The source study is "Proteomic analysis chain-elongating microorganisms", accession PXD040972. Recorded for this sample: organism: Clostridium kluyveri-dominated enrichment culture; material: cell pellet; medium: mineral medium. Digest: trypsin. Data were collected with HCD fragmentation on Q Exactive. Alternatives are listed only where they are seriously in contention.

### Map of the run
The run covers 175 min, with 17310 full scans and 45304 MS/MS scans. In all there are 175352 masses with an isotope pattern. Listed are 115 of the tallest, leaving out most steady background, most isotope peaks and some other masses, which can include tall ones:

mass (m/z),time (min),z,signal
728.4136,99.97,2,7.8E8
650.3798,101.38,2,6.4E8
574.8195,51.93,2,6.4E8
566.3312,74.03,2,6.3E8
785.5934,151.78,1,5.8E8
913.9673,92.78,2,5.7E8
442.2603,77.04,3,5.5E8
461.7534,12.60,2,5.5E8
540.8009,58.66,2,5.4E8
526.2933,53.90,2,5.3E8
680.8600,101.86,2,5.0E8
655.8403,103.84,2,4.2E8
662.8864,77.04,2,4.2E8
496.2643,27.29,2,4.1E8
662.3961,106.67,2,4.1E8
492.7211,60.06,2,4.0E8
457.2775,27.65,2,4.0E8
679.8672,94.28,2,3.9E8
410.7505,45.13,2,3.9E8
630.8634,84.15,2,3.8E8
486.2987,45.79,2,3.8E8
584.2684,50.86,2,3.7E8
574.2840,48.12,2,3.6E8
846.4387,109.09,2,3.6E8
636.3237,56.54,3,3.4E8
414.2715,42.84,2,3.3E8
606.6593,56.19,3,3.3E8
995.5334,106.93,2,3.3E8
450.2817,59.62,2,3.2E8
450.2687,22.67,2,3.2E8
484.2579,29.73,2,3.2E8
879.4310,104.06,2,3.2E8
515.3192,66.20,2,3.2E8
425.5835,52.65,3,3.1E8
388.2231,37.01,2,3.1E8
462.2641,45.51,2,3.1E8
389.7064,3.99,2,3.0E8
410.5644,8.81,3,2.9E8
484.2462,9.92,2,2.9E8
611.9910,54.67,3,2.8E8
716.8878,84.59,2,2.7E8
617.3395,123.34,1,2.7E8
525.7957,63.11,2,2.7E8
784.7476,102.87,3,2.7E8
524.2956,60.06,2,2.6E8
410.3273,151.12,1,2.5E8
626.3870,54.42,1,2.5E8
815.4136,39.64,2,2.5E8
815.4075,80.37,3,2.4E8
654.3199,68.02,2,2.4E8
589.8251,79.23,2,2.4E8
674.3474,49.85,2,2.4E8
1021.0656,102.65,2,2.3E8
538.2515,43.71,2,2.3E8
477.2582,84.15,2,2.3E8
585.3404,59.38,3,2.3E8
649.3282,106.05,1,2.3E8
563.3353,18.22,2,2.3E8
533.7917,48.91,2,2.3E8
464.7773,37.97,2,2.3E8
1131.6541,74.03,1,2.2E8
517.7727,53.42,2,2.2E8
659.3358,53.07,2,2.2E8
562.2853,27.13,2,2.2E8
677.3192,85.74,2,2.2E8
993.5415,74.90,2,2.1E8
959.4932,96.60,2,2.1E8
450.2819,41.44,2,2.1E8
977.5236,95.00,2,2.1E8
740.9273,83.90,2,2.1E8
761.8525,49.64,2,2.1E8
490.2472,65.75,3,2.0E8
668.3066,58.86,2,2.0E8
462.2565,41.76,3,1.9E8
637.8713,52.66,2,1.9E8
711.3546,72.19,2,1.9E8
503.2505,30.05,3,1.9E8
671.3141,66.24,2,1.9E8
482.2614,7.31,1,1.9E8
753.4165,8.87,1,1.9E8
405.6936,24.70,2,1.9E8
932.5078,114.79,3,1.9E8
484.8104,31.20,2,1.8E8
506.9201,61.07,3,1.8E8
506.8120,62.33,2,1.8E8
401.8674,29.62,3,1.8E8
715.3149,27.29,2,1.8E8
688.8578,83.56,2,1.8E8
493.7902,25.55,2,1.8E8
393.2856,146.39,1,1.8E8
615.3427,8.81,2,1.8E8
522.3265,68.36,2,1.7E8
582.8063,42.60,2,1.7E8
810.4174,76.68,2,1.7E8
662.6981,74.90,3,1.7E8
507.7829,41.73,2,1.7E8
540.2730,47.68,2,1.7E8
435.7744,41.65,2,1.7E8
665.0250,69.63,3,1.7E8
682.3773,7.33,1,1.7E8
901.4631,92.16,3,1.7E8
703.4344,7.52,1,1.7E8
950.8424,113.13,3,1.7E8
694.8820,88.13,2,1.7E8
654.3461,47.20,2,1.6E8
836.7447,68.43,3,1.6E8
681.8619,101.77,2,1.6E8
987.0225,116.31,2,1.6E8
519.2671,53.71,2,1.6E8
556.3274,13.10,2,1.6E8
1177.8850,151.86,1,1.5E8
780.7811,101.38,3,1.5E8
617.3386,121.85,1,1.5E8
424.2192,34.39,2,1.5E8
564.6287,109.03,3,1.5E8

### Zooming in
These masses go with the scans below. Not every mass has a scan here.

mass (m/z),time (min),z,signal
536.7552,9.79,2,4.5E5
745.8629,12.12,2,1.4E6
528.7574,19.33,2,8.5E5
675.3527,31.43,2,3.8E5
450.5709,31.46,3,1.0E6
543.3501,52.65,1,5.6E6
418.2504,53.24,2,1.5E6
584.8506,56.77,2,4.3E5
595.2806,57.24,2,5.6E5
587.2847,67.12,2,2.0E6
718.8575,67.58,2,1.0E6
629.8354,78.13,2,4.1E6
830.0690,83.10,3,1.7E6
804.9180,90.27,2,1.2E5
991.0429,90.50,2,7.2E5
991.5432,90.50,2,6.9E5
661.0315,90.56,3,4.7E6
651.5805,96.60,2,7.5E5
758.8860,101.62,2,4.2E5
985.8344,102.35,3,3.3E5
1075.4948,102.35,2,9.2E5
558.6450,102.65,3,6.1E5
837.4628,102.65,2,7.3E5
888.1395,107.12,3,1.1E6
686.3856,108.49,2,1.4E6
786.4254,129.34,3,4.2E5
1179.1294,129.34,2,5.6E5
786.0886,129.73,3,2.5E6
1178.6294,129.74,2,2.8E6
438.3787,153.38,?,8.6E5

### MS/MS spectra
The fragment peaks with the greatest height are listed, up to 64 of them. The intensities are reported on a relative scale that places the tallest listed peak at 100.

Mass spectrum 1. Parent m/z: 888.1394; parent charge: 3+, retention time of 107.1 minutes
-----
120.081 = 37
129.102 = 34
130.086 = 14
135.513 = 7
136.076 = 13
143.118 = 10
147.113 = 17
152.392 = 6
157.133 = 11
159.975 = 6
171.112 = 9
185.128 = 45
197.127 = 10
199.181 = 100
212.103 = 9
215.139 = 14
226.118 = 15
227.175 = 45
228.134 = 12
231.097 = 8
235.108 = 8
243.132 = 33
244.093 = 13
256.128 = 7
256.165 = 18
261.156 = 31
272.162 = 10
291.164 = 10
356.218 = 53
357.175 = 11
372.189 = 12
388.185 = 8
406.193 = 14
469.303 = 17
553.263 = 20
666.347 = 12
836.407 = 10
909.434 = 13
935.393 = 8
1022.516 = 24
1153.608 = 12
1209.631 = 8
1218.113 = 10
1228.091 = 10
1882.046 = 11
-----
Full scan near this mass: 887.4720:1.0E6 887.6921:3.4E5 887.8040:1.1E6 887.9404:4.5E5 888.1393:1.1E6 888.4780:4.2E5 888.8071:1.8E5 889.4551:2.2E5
Labelled peaks:
147.113	y1
261.156	y2
553.263	y4
666.347	y5
909.434	y7
1022.516	y8
1218.113	y20^2
227.175	b2
356.218	b3
469.303	b4
129.102	y1-H2O
130.086	y1-NH3
372.189	y3-H2O
199.181	a2
157.133	internal AL-CO
185.128	internal AL
215.139	internal IE-CO
228.134	internal LN
243.132	internal IE
244.093	internal NE
357.175	internal LNE
136.076	immonium Y
Best hit: IIELLEN(deam)EKKEDALLNEIYENK with an M+1 precursor
Certainty: 55%
Not ruled out: IIELLENEKKEDALLNEIYENK with an M+2 precursor, 35%

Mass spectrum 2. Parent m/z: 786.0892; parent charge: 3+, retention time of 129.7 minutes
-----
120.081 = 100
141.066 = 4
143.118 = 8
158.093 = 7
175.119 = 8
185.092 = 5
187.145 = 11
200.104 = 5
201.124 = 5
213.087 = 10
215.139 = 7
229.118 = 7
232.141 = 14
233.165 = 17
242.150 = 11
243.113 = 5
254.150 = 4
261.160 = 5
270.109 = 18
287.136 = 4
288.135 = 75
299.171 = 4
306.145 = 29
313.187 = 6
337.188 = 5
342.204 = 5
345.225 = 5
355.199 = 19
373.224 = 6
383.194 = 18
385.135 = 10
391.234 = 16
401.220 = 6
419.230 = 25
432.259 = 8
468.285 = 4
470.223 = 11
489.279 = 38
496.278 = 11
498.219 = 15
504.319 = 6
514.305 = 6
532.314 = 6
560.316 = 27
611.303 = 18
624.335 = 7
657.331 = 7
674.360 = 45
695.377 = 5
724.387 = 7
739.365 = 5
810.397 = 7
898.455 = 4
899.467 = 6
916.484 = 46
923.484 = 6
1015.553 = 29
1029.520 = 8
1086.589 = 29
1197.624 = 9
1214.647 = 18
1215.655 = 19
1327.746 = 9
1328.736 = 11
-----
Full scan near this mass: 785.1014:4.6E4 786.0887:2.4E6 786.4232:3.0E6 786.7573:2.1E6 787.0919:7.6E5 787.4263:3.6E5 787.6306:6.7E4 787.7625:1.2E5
Labelled peaks:
175.119	y1
232.141	y2
345.225	y3
432.259	y4
489.279	y5
560.316	y6
674.360	y7
916.484	y9
1015.553	y10
1086.589	y11
1214.647	y12
1327.746	y13
306.145	b3
419.230	b4
532.314	b5
1029.520	b10
158.093	y1-NH3
657.331	y7-NH3
899.467	y9-NH3
1197.624	y12-NH3
141.066	b2-H2O
288.135	b3-H2O
401.220	b4-H2O
514.305	b5-H2O
391.234	a4
504.319	a5
185.092	internal DP-CO
200.104	internal QA
201.124	internal SI
213.087	internal DP
229.118	internal ID
233.165	internal FI-CO
242.150	internal IQ
261.160	internal FI
270.109	internal PDG
299.171	internal QAV
313.187	internal IQA
342.204	internal IID
383.194	internal PDGI
385.135	internal DPDG
496.278	internal PDGII
624.335	internal PDGIIQ
120.081	immonium F
1215.655	y12+i
Best hit: GTFIIDPDGIIQAVEINAGSIGR
Certainty: 99%

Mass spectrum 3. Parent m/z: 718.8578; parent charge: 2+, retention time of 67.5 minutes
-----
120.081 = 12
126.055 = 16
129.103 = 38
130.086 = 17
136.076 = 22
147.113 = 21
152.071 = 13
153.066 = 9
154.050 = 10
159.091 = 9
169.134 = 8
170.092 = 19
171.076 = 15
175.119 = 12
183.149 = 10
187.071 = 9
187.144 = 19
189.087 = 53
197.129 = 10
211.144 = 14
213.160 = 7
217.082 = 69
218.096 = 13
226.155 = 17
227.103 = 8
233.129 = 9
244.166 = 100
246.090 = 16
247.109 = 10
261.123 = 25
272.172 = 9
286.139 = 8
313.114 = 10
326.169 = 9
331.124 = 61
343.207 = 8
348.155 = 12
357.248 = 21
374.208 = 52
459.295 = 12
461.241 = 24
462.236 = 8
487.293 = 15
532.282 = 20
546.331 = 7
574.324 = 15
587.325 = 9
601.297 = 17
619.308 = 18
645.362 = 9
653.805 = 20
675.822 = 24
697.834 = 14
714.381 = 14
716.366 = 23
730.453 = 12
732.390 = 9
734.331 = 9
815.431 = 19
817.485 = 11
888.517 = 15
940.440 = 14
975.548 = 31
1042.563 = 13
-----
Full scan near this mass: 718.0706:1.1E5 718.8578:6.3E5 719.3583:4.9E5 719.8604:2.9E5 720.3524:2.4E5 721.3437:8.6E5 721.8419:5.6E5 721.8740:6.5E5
Labelled peaks:
147.113	y1
244.166	y2
357.248	y3
730.453	y6
817.485	y7
888.517	y8
975.548	y9
217.082	b2
331.124	b3
129.103	y1-H2O
130.086	y1-NH3
226.155	y2-H2O
313.114	b3-H2O
189.087	a2
348.155	internal SPY
374.208	internal PYL
461.241	internal SPYL
487.293	internal PYLI
136.076	immonium Y
Best hit: SENMSASPYLIPK
Certainty: 99%

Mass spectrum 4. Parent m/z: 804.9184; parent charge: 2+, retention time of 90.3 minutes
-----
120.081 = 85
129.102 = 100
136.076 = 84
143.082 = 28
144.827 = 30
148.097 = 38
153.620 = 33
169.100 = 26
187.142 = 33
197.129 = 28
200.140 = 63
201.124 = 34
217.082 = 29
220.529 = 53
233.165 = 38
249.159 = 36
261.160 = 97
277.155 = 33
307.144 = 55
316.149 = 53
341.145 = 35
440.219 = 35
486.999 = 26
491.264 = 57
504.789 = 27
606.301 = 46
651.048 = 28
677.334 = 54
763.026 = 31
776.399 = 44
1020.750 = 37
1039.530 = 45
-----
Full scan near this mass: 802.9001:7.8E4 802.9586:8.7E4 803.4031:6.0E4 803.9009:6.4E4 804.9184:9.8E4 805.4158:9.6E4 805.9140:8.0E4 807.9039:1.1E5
Labelled peaks:
307.144	y2
491.264	y4
677.334	y6
776.399	y7
143.082	b2
129.102	y1-H2O
341.145	b4-H2O
440.219	b5-H2O
316.149	internal SEV
136.076	immonium Y
Best hit: AASEVLYVVAN(deam)ALC(cam)K
Certainty: 90%

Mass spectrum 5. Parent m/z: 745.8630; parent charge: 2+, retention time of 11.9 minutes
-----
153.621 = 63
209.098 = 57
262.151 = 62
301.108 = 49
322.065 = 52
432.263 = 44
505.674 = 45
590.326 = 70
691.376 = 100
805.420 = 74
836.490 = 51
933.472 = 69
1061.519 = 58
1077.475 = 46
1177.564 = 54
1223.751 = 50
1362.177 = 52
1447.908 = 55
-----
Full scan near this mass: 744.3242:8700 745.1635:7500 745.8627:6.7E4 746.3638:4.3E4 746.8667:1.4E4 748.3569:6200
Labelled peaks:
262.151	y2
432.263	y4
590.326	y6
691.376	y7
805.420	y8
933.472	y9
1061.519	y10
Best hit: VSQDQQNTGTAVSR
Certainty: 99%

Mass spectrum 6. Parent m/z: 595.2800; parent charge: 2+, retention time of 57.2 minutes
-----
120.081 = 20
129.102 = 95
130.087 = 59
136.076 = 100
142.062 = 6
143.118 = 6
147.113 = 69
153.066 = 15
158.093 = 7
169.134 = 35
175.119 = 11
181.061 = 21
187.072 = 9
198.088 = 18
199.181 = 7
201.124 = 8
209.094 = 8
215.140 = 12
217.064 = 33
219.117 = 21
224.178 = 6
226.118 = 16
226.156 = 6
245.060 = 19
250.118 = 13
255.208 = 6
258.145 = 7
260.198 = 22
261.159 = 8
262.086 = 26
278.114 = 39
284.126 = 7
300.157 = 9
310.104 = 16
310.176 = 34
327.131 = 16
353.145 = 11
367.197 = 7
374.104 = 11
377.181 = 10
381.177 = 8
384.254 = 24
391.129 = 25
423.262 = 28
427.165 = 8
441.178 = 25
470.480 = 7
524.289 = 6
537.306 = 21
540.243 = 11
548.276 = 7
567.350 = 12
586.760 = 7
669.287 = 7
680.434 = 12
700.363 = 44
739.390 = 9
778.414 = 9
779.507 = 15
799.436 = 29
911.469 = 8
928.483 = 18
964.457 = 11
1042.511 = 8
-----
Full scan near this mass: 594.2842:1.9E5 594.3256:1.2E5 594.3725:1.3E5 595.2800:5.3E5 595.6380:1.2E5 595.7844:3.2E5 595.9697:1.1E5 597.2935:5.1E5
Labelled peaks:
147.113	y1
260.198	y2
423.262	y3
537.306	y4
700.363	y5
799.436	y6
928.483	y7
1042.511	y8
262.086	b2
391.129	b3
129.102	y1-H2O
130.087	y1-NH3
198.088	b2-CH4SO
245.060	b2-NH3
327.131	b3-CH4SO
374.104	b3-NH3
586.760	precursor-NH3^2
250.118	internal YN-CO
278.114	internal YN
377.181	internal VYN
441.178	internal YNY
540.243	internal VYNY
136.076	immonium Y
Best hit: M(ox)NEVYNYLK
Certainty: 99%

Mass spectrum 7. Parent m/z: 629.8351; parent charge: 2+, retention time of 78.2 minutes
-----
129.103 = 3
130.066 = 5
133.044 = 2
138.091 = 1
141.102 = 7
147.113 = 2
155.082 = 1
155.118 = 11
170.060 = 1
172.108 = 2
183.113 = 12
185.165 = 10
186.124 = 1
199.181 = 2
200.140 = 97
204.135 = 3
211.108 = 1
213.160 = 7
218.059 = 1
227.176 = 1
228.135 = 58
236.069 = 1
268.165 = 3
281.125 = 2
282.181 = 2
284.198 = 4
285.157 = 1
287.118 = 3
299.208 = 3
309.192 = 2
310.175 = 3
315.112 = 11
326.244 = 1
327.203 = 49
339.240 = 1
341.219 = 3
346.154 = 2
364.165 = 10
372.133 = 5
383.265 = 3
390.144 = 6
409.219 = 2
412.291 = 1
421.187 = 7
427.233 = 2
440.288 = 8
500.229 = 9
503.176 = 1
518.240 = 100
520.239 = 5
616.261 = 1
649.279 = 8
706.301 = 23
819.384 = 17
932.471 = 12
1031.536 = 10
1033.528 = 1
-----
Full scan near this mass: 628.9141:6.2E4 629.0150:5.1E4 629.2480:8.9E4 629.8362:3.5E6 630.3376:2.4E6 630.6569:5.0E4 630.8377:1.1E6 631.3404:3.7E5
Labelled peaks:
147.113	y1
204.135	y2
364.165	y3
421.187	y4
518.240	y5
649.279	y6
706.301	y7
819.384	y8
932.471	y9
1031.536	y10
228.135	b2
327.203	b3
440.288	b4
129.103	y1-H2O
186.124	y2-H2O
346.154	y3-H2O
211.108	b2-NH3
309.192	b3-H2O
310.175	b3-NH3
200.140	a2
299.208	a3
412.291	a4
155.082	internal PG
185.165	internal IV-CO
199.181	internal II-CO
213.160	internal IV
218.059	internal GC(cam)
227.176	internal II
284.198	internal IIG
315.112	internal PGC(cam)
326.244	internal IVI
372.133	internal PGC(cam)G
383.265	internal VIIG
133.044	immonium C(cam)
Best hit: NIVIIGMPGC(cam)GK
Certainty: 99%

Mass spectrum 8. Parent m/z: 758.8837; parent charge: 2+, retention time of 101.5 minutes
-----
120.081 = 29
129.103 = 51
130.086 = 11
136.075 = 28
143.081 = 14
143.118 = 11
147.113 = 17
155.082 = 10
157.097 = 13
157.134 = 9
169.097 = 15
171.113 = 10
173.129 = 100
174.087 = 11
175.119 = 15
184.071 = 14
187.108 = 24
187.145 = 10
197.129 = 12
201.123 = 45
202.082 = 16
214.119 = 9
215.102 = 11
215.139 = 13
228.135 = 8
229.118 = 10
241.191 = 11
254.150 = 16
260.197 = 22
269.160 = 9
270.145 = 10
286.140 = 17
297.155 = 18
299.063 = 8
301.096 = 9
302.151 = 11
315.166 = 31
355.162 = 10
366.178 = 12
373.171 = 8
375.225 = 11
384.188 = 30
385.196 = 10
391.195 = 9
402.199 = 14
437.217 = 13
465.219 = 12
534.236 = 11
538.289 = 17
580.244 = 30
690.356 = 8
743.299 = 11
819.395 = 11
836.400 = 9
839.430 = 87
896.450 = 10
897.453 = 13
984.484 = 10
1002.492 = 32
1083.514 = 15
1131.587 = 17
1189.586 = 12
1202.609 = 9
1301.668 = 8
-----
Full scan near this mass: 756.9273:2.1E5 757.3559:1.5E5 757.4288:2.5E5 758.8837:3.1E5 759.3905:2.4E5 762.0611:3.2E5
Labelled peaks:
147.113	y1
260.197	y2
375.225	y3
538.289	y4
839.430	y7
1002.492	y8
1202.609	y10
201.123	b2
315.166	b3
402.199	b4
129.103	y1-H2O
130.086	y1-NH3
984.484	y8-H2O
297.155	b3-H2O
384.188	b4-H2O
173.129	a2
155.082	internal PG
174.087	internal NS-CO
184.071	internal NS-H2O
202.082	internal NS
228.135	internal IN
229.118	internal DL
302.151	internal PGF
580.244	internal PGFYD
120.081	immonium F
136.075	immonium Y
Best hit: SINSLYPGFYDLK
Certainty: 90%

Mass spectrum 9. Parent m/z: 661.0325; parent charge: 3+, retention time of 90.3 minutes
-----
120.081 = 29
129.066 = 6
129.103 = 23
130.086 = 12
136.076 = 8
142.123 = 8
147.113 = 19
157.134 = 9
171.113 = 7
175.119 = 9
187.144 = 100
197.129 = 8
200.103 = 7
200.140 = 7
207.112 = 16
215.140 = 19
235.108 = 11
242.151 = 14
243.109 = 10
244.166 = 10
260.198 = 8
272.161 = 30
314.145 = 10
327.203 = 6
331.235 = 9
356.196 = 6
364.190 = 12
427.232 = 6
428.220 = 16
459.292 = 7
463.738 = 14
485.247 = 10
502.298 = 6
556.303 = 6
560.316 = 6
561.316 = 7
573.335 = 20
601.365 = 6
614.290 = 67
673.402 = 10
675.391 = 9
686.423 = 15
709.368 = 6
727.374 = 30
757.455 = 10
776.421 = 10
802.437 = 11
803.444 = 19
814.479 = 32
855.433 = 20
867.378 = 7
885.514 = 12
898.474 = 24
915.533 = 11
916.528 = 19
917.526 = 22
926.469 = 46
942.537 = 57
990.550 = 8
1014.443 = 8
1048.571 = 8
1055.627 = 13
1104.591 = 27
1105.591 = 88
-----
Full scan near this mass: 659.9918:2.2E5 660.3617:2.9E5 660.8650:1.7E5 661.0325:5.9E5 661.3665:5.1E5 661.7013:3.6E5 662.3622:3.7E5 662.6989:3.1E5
Labelled peaks:
147.113	y1
260.198	y2
331.235	y3
459.292	y4
573.335	y5
686.423	y6
757.455	y7
814.479	y8
885.514	y9
942.537	y10
1055.627	y11
485.247	b5
614.290	b6
727.374	b7
364.190	b7^2
855.433	b8
428.220	b8^2
926.469	b9
463.738	b9^2
129.103	y1-H2O
130.086	y1-NH3
556.303	y5-NH3
917.526	y19-H2O^2
709.368	b7-H2O
898.474	a9
129.066	internal GA
171.113	internal IG
200.103	internal QA
242.151	internal IQ
243.109	internal NQ
314.145	internal NQA
427.232	internal ALNQ
Best hit: ERGAAEIQAIGAGALNQAIK
Certainty: 99%

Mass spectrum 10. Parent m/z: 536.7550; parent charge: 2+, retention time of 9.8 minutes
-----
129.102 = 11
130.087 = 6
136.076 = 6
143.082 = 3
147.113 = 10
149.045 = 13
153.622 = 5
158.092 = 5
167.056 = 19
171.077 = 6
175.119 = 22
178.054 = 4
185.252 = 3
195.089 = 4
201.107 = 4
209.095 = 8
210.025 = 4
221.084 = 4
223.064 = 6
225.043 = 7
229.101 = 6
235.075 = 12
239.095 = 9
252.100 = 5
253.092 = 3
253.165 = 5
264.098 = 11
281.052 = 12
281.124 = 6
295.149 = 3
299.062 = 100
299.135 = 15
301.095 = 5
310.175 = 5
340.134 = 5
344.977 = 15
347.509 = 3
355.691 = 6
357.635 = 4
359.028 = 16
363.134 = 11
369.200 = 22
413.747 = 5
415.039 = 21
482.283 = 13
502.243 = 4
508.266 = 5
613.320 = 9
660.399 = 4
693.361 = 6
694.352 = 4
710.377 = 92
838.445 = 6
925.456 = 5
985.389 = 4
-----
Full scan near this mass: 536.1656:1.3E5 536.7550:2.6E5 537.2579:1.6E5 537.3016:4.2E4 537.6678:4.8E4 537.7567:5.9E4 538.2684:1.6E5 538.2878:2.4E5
Labelled peaks:
175.119	y1
369.200	y3
482.283	y4
613.320	y5
710.377	y6
355.691	y6^2
838.445	y7
235.075	b2
363.134	b3
158.092	y1-NH3
295.149	y2-NH3
171.077	b2-CH4SO
299.135	b3-CH4SO
Best hit: M(ox)SQPMIGHR
Certainty: 99%

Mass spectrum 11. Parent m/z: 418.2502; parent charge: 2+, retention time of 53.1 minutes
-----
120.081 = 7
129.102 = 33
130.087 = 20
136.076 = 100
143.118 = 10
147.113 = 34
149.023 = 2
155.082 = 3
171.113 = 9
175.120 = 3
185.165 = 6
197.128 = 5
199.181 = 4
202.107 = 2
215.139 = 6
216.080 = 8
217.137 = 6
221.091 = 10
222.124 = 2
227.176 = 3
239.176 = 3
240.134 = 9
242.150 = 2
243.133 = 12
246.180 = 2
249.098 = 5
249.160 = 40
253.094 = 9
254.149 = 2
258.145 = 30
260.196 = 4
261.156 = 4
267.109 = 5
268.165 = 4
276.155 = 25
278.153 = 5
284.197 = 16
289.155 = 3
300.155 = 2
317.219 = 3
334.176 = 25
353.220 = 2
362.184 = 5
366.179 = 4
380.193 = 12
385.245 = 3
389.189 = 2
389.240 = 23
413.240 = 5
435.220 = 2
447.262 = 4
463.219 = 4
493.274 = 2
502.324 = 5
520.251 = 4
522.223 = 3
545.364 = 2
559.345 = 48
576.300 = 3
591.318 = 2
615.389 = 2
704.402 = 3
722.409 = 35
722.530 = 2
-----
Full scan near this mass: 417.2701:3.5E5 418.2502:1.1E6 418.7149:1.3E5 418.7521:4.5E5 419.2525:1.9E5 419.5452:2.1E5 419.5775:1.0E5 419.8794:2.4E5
Labelled peaks:
147.113	y1
276.155	y2
389.240	y3
502.324	y4
559.345	y5
722.409	y6
334.176	b3
447.262	b4
129.102	y1-H2O
130.087	y1-NH3
258.145	y2-H2O
704.402	y6-H2O
249.160	a2
143.118	internal GL-CO
171.113	internal GL
199.181	internal LL-CO
215.139	internal LE-CO
221.091	internal YG
227.176	internal LL
243.133	internal LE
284.197	internal GLL
413.240	internal GLLE
136.076	immonium Y
Best hit: IYGLLEK
Certainty: 99%

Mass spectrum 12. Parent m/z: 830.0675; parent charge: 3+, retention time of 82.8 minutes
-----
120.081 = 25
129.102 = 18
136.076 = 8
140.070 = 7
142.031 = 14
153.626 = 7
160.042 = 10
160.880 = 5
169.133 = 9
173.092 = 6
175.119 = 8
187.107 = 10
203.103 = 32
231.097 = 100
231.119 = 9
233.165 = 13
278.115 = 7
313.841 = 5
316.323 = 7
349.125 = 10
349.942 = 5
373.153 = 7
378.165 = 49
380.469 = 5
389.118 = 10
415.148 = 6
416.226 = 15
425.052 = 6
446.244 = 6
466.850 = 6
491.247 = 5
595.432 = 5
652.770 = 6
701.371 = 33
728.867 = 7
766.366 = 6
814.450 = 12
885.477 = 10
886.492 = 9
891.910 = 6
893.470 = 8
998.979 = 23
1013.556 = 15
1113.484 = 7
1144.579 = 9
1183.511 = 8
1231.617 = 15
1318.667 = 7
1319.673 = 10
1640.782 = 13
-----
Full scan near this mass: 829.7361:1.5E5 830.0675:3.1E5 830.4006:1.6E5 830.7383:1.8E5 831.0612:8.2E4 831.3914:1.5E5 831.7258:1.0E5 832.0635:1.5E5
Labelled peaks:
175.119	y1
701.371	y8
814.450	y9
885.477	y10
1013.556	y12
1144.579	y13
1231.617	y14
1318.667	y15
998.979	y21^2
231.097	b2
378.165	b3
491.247	b4
891.910	y19-H2O^2
203.103	a2
120.081	immonium F
1319.673	y15+i
Best hit: TEFIPVESEHSSMGAAIGAQAAGAR with an M+1 precursor
Certainty: 90%

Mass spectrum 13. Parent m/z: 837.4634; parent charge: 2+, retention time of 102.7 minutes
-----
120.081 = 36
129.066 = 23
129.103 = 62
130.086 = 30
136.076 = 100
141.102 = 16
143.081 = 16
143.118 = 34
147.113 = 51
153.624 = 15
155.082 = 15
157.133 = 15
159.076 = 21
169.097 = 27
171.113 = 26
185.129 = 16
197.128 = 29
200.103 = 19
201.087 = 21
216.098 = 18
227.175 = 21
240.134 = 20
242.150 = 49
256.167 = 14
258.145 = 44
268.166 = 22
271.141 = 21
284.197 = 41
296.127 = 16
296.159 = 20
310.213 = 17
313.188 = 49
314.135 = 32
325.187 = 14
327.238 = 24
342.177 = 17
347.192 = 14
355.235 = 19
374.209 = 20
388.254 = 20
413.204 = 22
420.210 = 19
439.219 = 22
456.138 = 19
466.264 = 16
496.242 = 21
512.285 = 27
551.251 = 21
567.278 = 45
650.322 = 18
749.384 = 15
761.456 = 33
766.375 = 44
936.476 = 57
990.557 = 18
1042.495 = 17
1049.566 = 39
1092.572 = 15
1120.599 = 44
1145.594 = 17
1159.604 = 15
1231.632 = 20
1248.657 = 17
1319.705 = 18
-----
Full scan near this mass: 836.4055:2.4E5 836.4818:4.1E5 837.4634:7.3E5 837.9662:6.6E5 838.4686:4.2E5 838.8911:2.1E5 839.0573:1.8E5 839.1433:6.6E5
Labelled peaks:
147.113	y1
439.219	y3
567.278	y5
766.375	y7
936.476	y9
1049.566	y10
1120.599	y11
1248.657	y12
1319.705	y13
171.113	b2
284.197	b3
355.235	b4
129.103	y1-H2O
130.086	y1-NH3
258.145	y2-H2O
1231.632	y12-NH3
143.118	a2
327.238	a4
242.150	internal GIA
256.167	internal IAA
271.141	internal AAQ
313.188	internal QAL
342.177	internal AAQA
136.076	immonium Y
Best hit: IGIAAQALGIAQGAYEK
Certainty: 99%

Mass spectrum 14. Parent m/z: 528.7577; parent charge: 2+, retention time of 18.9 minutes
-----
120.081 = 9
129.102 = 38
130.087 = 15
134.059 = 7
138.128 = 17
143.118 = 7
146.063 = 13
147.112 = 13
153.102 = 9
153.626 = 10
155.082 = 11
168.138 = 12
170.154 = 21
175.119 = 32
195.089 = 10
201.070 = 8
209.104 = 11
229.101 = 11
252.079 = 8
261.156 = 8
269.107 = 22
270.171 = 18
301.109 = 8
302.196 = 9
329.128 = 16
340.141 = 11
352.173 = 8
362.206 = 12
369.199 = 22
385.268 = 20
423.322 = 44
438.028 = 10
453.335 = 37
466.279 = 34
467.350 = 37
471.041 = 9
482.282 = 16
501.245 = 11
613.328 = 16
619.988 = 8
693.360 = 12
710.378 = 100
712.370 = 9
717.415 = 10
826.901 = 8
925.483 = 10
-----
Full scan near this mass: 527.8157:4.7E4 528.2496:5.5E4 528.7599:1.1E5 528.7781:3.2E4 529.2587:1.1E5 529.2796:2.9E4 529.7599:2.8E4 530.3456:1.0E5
Relative to scan 10, the neutral mass is about 15.99 Da lighter. The peaks in common include that scan's y1, y3, y4, y5 and y6.
Labelled peaks:
175.119	y1
369.199	y3
482.282	y4
613.328	y5
710.378	y6
352.173	y3-NH3
693.360	y6-NH3
201.070	b2-H2O
329.128	b3-H2O
Best hit: MSQPMIGHR
Certainty: 99%

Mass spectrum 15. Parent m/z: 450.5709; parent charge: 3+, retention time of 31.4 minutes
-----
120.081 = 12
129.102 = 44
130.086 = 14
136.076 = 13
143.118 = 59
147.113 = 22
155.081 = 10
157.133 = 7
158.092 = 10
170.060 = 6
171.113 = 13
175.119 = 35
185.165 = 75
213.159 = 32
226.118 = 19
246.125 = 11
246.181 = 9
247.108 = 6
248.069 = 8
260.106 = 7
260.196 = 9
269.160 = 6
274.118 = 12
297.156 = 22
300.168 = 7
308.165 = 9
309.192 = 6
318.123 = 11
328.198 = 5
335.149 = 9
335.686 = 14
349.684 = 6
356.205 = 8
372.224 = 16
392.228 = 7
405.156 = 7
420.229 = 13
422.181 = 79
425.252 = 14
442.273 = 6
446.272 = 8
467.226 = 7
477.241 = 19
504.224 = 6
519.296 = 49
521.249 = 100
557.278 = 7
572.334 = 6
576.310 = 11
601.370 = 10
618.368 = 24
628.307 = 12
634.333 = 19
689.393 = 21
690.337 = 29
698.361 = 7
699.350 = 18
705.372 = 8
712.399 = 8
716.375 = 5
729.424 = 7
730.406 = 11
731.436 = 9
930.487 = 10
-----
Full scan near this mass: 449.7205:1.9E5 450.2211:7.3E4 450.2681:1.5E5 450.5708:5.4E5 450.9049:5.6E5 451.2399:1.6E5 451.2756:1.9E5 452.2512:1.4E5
Labelled peaks:
175.119	y1
335.149	y2
422.181	y3
521.249	y4
634.333	y5
705.372	y6
930.487	y9
420.229	b3
716.375	b7
158.092	y1-NH3
318.123	y2-NH3
405.156	y3-NH3
504.224	y4-NH3
274.118	b2-H2O
628.307	b6-NH3
698.361	b7-H2O
699.350	b7-NH3
349.684	b7-H2O^2
392.228	a3
226.118	internal PGA
297.156	internal PGAA
136.076	immonium Y
Best hit: QYKPGAAIVSC(cam)R
Certainty: 99%

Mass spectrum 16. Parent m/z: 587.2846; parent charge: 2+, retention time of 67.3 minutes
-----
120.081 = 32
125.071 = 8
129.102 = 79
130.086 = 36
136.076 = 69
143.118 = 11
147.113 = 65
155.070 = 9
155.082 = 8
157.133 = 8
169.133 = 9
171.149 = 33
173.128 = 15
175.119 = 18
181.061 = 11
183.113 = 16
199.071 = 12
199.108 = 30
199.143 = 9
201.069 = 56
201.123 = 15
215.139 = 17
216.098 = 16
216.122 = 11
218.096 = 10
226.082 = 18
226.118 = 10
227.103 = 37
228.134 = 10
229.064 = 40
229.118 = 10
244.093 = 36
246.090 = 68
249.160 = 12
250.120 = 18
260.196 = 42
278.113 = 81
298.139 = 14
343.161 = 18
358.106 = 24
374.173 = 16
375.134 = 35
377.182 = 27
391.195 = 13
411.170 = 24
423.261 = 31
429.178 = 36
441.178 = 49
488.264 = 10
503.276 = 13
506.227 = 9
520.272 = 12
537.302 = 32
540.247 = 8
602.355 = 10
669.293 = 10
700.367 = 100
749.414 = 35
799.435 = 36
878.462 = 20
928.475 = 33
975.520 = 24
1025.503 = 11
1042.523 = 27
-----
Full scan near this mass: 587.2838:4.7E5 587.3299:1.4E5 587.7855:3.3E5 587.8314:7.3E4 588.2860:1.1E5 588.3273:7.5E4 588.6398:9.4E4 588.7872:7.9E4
Relative to scan 6, the neutral mass is about 15.99 Da lighter. Recurring here: that scan's y1, y2, y3, y4, y5, y6, y7 and y8. Moved by the same mass: scan 6's b2 to 246.090, b3 to 375.134.
Labelled peaks:
147.113	y1
260.196	y2
423.261	y3
537.302	y4
700.367	y5
799.435	y6
928.475	y7
1042.523	y8
246.090	b2
375.134	b3
129.102	y1-H2O
130.086	y1-NH3
520.272	y4-NH3
1025.503	y8-NH3
229.064	b2-NH3
358.106	b3-NH3
218.096	a2
201.123	internal EV-CO
216.098	internal NE-CO
226.082	internal NE-H2O
229.118	internal EV
244.093	internal NE
250.120	internal YN-CO
278.113	internal YN
343.161	internal NEV
377.182	internal VYN
391.195	internal NYL
441.178	internal YNY
506.227	internal NEVY
540.247	internal VYNY
136.076	immonium Y
Best hit: MNEVYNYLK
Certainty: 99%

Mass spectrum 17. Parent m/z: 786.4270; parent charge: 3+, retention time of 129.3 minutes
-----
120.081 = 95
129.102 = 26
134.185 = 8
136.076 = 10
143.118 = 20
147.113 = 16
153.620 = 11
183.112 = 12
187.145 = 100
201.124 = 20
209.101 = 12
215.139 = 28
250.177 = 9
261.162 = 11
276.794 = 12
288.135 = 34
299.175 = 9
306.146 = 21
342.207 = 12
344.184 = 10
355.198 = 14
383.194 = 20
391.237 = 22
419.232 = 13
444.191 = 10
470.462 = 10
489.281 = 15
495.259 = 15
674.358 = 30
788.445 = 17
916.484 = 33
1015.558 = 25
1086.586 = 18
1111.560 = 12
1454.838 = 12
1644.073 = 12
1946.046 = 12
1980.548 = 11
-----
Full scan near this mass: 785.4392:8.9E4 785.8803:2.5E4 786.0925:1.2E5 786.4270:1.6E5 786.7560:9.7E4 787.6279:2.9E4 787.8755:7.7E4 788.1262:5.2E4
Labelled peaks:
489.281	y5
674.358	y7
916.484	y9
1015.558	y10
1086.586	y11
306.146	b3
419.232	b4
288.135	b3-H2O
391.237	a4
383.194	internal PDGI
120.081	immonium F
Best hit: GTFIIDPDGIIQAVEINAGSIGR with an M+1 precursor
Certainty: 90%

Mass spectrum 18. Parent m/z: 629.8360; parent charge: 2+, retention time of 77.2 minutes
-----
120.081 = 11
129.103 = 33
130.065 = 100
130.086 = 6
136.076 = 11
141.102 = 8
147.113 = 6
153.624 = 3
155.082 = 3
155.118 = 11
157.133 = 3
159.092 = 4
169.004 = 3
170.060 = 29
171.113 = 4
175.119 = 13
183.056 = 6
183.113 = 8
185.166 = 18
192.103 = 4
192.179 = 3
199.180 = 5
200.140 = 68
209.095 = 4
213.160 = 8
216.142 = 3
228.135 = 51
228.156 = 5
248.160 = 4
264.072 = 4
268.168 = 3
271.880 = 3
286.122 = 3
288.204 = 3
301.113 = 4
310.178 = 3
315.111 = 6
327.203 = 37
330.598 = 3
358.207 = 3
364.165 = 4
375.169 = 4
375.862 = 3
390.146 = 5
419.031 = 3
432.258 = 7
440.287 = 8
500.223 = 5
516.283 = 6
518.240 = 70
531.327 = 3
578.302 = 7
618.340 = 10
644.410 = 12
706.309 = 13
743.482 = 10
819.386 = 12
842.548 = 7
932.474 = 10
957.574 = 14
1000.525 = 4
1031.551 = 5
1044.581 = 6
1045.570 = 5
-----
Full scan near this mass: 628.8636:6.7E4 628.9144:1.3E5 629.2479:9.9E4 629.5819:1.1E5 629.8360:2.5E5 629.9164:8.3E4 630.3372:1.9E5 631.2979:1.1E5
Same precursor as scan 7. Recurring here: that scan's b2, b3, b4, y1, y3, y5, y8 and y9.
Labelled peaks:
147.113	y1
364.165	y3
518.240	y5
819.386	y8
932.474	y9
228.135	b2
327.203	b3
440.287	b4
129.103	y1-H2O
130.086	y1-NH3
310.178	b3-NH3
200.140	a2
286.122	internal GMP
315.111	internal PGC(cam)
Best hit: NIVIIGMPGC(cam)GK
Certainty: 99%

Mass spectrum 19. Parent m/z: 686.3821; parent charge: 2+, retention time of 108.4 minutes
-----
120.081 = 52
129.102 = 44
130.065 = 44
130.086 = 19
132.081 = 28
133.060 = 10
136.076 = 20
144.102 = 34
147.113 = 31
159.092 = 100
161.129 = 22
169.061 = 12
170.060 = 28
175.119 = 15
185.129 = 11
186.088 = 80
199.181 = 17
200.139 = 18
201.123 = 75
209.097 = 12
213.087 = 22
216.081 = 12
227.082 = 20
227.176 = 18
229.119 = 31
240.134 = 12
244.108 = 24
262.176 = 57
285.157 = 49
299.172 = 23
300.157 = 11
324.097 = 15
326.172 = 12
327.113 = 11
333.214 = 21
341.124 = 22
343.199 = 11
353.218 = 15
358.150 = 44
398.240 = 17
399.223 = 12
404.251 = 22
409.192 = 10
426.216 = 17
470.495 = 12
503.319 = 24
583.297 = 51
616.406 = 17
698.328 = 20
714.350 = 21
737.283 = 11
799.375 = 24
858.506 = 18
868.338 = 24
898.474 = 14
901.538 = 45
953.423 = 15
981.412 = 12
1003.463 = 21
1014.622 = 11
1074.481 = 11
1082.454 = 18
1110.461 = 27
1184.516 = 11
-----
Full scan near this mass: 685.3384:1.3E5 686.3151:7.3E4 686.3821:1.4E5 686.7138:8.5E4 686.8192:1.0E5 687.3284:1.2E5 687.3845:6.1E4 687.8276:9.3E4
Labelled peaks:
147.113	y1
333.214	y3
404.251	y4
503.319	y5
616.406	y6
901.538	y9
1014.622	y10
244.108	b2
358.150	b3
129.102	y1-H2O
130.086	y1-NH3
341.124	b3-NH3
285.157	internal GNI
399.223	internal IGDI
159.092	immonium W
Best hit: WGNIGDIIVASVK
Certainty: 99%

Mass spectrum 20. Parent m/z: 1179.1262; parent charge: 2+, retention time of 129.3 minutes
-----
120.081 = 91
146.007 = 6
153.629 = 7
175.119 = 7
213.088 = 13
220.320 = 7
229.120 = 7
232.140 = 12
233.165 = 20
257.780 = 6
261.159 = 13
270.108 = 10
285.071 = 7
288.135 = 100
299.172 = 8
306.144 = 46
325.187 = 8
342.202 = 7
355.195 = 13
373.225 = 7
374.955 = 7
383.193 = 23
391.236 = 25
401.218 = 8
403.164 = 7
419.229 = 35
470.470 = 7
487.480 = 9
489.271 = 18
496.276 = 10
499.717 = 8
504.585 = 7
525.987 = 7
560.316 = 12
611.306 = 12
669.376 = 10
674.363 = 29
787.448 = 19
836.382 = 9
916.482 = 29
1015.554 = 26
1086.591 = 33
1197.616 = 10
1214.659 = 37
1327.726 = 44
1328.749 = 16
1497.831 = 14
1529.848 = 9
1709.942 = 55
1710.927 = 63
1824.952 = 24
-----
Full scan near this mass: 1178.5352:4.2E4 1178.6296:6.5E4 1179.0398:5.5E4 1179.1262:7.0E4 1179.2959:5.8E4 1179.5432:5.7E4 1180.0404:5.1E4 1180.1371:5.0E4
Labelled peaks:
175.119	y1
232.140	y2
489.271	y5
560.316	y6
674.363	y7
787.448	y8
916.482	y9
1015.554	y10
1086.591	y11
1214.659	y12
1327.726	y13
1497.831	y15
1709.942	y17
1824.952	y18
306.144	b3
419.229	b4
1197.616	y12-NH3
288.135	b3-H2O
401.218	b4-H2O
391.236	a4
213.088	internal DP
229.120	internal ID
233.165	internal FI-CO
261.159	internal FI
270.108	internal PDG
299.172	internal QAV
342.202	internal IID
383.193	internal PDGI
496.276	internal PDGII
120.081	immonium F
Best hit: GTFIIDPDGIIQAVEINAGSIGR with an M+1 precursor
Certainty: 99%

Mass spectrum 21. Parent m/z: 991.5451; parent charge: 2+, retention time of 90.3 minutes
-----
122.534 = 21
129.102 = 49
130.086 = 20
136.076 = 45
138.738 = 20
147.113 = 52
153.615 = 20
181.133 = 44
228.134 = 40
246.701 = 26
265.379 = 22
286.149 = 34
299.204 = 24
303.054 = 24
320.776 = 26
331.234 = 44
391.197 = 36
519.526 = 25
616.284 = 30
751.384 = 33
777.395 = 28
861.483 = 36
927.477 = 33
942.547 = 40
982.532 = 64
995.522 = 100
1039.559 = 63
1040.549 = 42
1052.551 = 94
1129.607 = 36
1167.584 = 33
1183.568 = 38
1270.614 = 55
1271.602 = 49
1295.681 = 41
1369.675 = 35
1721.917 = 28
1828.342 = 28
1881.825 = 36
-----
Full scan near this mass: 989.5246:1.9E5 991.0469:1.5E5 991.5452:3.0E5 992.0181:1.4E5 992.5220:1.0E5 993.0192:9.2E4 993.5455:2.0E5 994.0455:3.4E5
Labelled peaks:
147.113	y1
331.234	y3
942.547	y10
286.149	b2
1039.559	b10
1295.681	b14
1721.917	b18
129.102	y1-H2O
130.086	y1-NH3
982.532	precursor-NH3^2
Best hit: ERGAAEIQAIGAGALNQAIK with an M+1 precursor
Certainty: 80%

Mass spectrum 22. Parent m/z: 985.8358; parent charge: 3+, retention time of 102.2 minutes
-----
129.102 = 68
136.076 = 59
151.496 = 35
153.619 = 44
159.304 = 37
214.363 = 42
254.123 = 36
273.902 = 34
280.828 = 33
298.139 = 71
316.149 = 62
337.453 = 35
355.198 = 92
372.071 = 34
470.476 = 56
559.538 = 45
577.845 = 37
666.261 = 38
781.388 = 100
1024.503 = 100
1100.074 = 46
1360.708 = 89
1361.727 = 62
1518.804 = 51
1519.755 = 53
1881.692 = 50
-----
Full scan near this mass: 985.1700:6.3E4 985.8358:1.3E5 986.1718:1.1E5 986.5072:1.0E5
Labelled peaks:
781.388	y7
1024.503	y10
1518.804	y15
1100.074	y22^2
316.149	b3
298.139	b3-H2O
355.198	internal PEK
136.076	immonium Y
Best hit: DSIIYYAGPTPEKPGNIIGSVGPTTSYR with an M+2 precursor
Certainty: 60%

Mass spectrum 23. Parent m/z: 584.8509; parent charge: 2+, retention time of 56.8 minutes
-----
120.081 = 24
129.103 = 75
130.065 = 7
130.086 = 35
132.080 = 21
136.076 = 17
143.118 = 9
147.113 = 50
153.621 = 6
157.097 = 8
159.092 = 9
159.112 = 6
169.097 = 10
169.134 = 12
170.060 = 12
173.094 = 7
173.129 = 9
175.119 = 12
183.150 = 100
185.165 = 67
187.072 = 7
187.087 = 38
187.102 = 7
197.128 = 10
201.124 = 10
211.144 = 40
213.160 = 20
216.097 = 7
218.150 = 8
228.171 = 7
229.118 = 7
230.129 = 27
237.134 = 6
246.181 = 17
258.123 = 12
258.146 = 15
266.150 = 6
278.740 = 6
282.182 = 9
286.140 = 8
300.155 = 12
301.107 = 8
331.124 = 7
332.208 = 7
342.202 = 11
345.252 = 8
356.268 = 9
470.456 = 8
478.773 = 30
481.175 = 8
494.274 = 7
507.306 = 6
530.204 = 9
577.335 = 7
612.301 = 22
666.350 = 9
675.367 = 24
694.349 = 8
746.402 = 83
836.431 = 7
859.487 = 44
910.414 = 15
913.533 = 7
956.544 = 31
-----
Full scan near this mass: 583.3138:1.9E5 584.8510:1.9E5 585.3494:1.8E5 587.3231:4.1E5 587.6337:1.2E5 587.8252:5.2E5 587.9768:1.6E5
Labelled peaks:
147.113	y1
246.181	y2
345.252	y3
675.367	y6
746.402	y7
859.487	y8
956.544	y9
478.773	y9^2
213.160	b2
129.103	y1-H2O
130.086	y1-NH3
228.171	y2-H2O
185.165	a2
282.182	internal PLA
331.124	internal NTD
612.301	internal PLANTD
Best hit: LVPLANTDVVK
Certainty: 98%

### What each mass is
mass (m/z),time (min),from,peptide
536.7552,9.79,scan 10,M(ox)SQPMIGHR
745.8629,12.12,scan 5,VSQDQQNTGTAVSR
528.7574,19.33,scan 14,MSQPMIGHR
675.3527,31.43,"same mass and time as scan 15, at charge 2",QYKPGAAIVSC(cam)R
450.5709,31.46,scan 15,QYKPGAAIVSC(cam)R
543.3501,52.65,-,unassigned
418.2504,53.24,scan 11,IYGLLEK
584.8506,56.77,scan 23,LVPLANTDVVK
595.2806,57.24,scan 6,M(ox)NEVYNYLK
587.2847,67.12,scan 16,MNEVYNYLK
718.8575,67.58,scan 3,SENMSASPYLIPK
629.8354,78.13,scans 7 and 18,NIVIIGMPGC(cam)GK
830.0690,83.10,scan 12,TEFIPVESEHSSMGAAIGAQAAGAR with an M+1 precursor
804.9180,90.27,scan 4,AASEVLYVVAN(deam)ALC(cam)K
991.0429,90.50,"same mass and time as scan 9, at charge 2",ERGAAEIQAIGAGALNQAIK
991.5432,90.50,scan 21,ERGAAEIQAIGAGALNQAIK with an M+1 precursor (uncertain)
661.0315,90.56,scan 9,ERGAAEIQAIGAGALNQAIK
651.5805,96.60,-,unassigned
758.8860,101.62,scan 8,SINSLYPGFYDLK
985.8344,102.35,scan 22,DSIIYYAGPTPEKPGNIIGSVGPTTSYR with an M+2 precursor (uncertain)
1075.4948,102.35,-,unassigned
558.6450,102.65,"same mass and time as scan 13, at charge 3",IGIAAQALGIAQGAYEK
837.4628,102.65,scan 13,IGIAAQALGIAQGAYEK
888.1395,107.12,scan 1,IIELLEN(deam)EKKEDALLNEIYENK with an M+1 precursor (uncertain)
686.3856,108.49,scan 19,WGNIGDIIVASVK
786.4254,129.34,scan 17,GTFIIDPDGIIQAVEINAGSIGR with an M+1 precursor
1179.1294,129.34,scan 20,GTFIIDPDGIIQAVEINAGSIGR with an M+1 precursor
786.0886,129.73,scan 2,GTFIIDPDGIIQAVEINAGSIGR
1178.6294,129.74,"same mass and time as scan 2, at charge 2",GTFIIDPDGIIQAVEINAGSIGR
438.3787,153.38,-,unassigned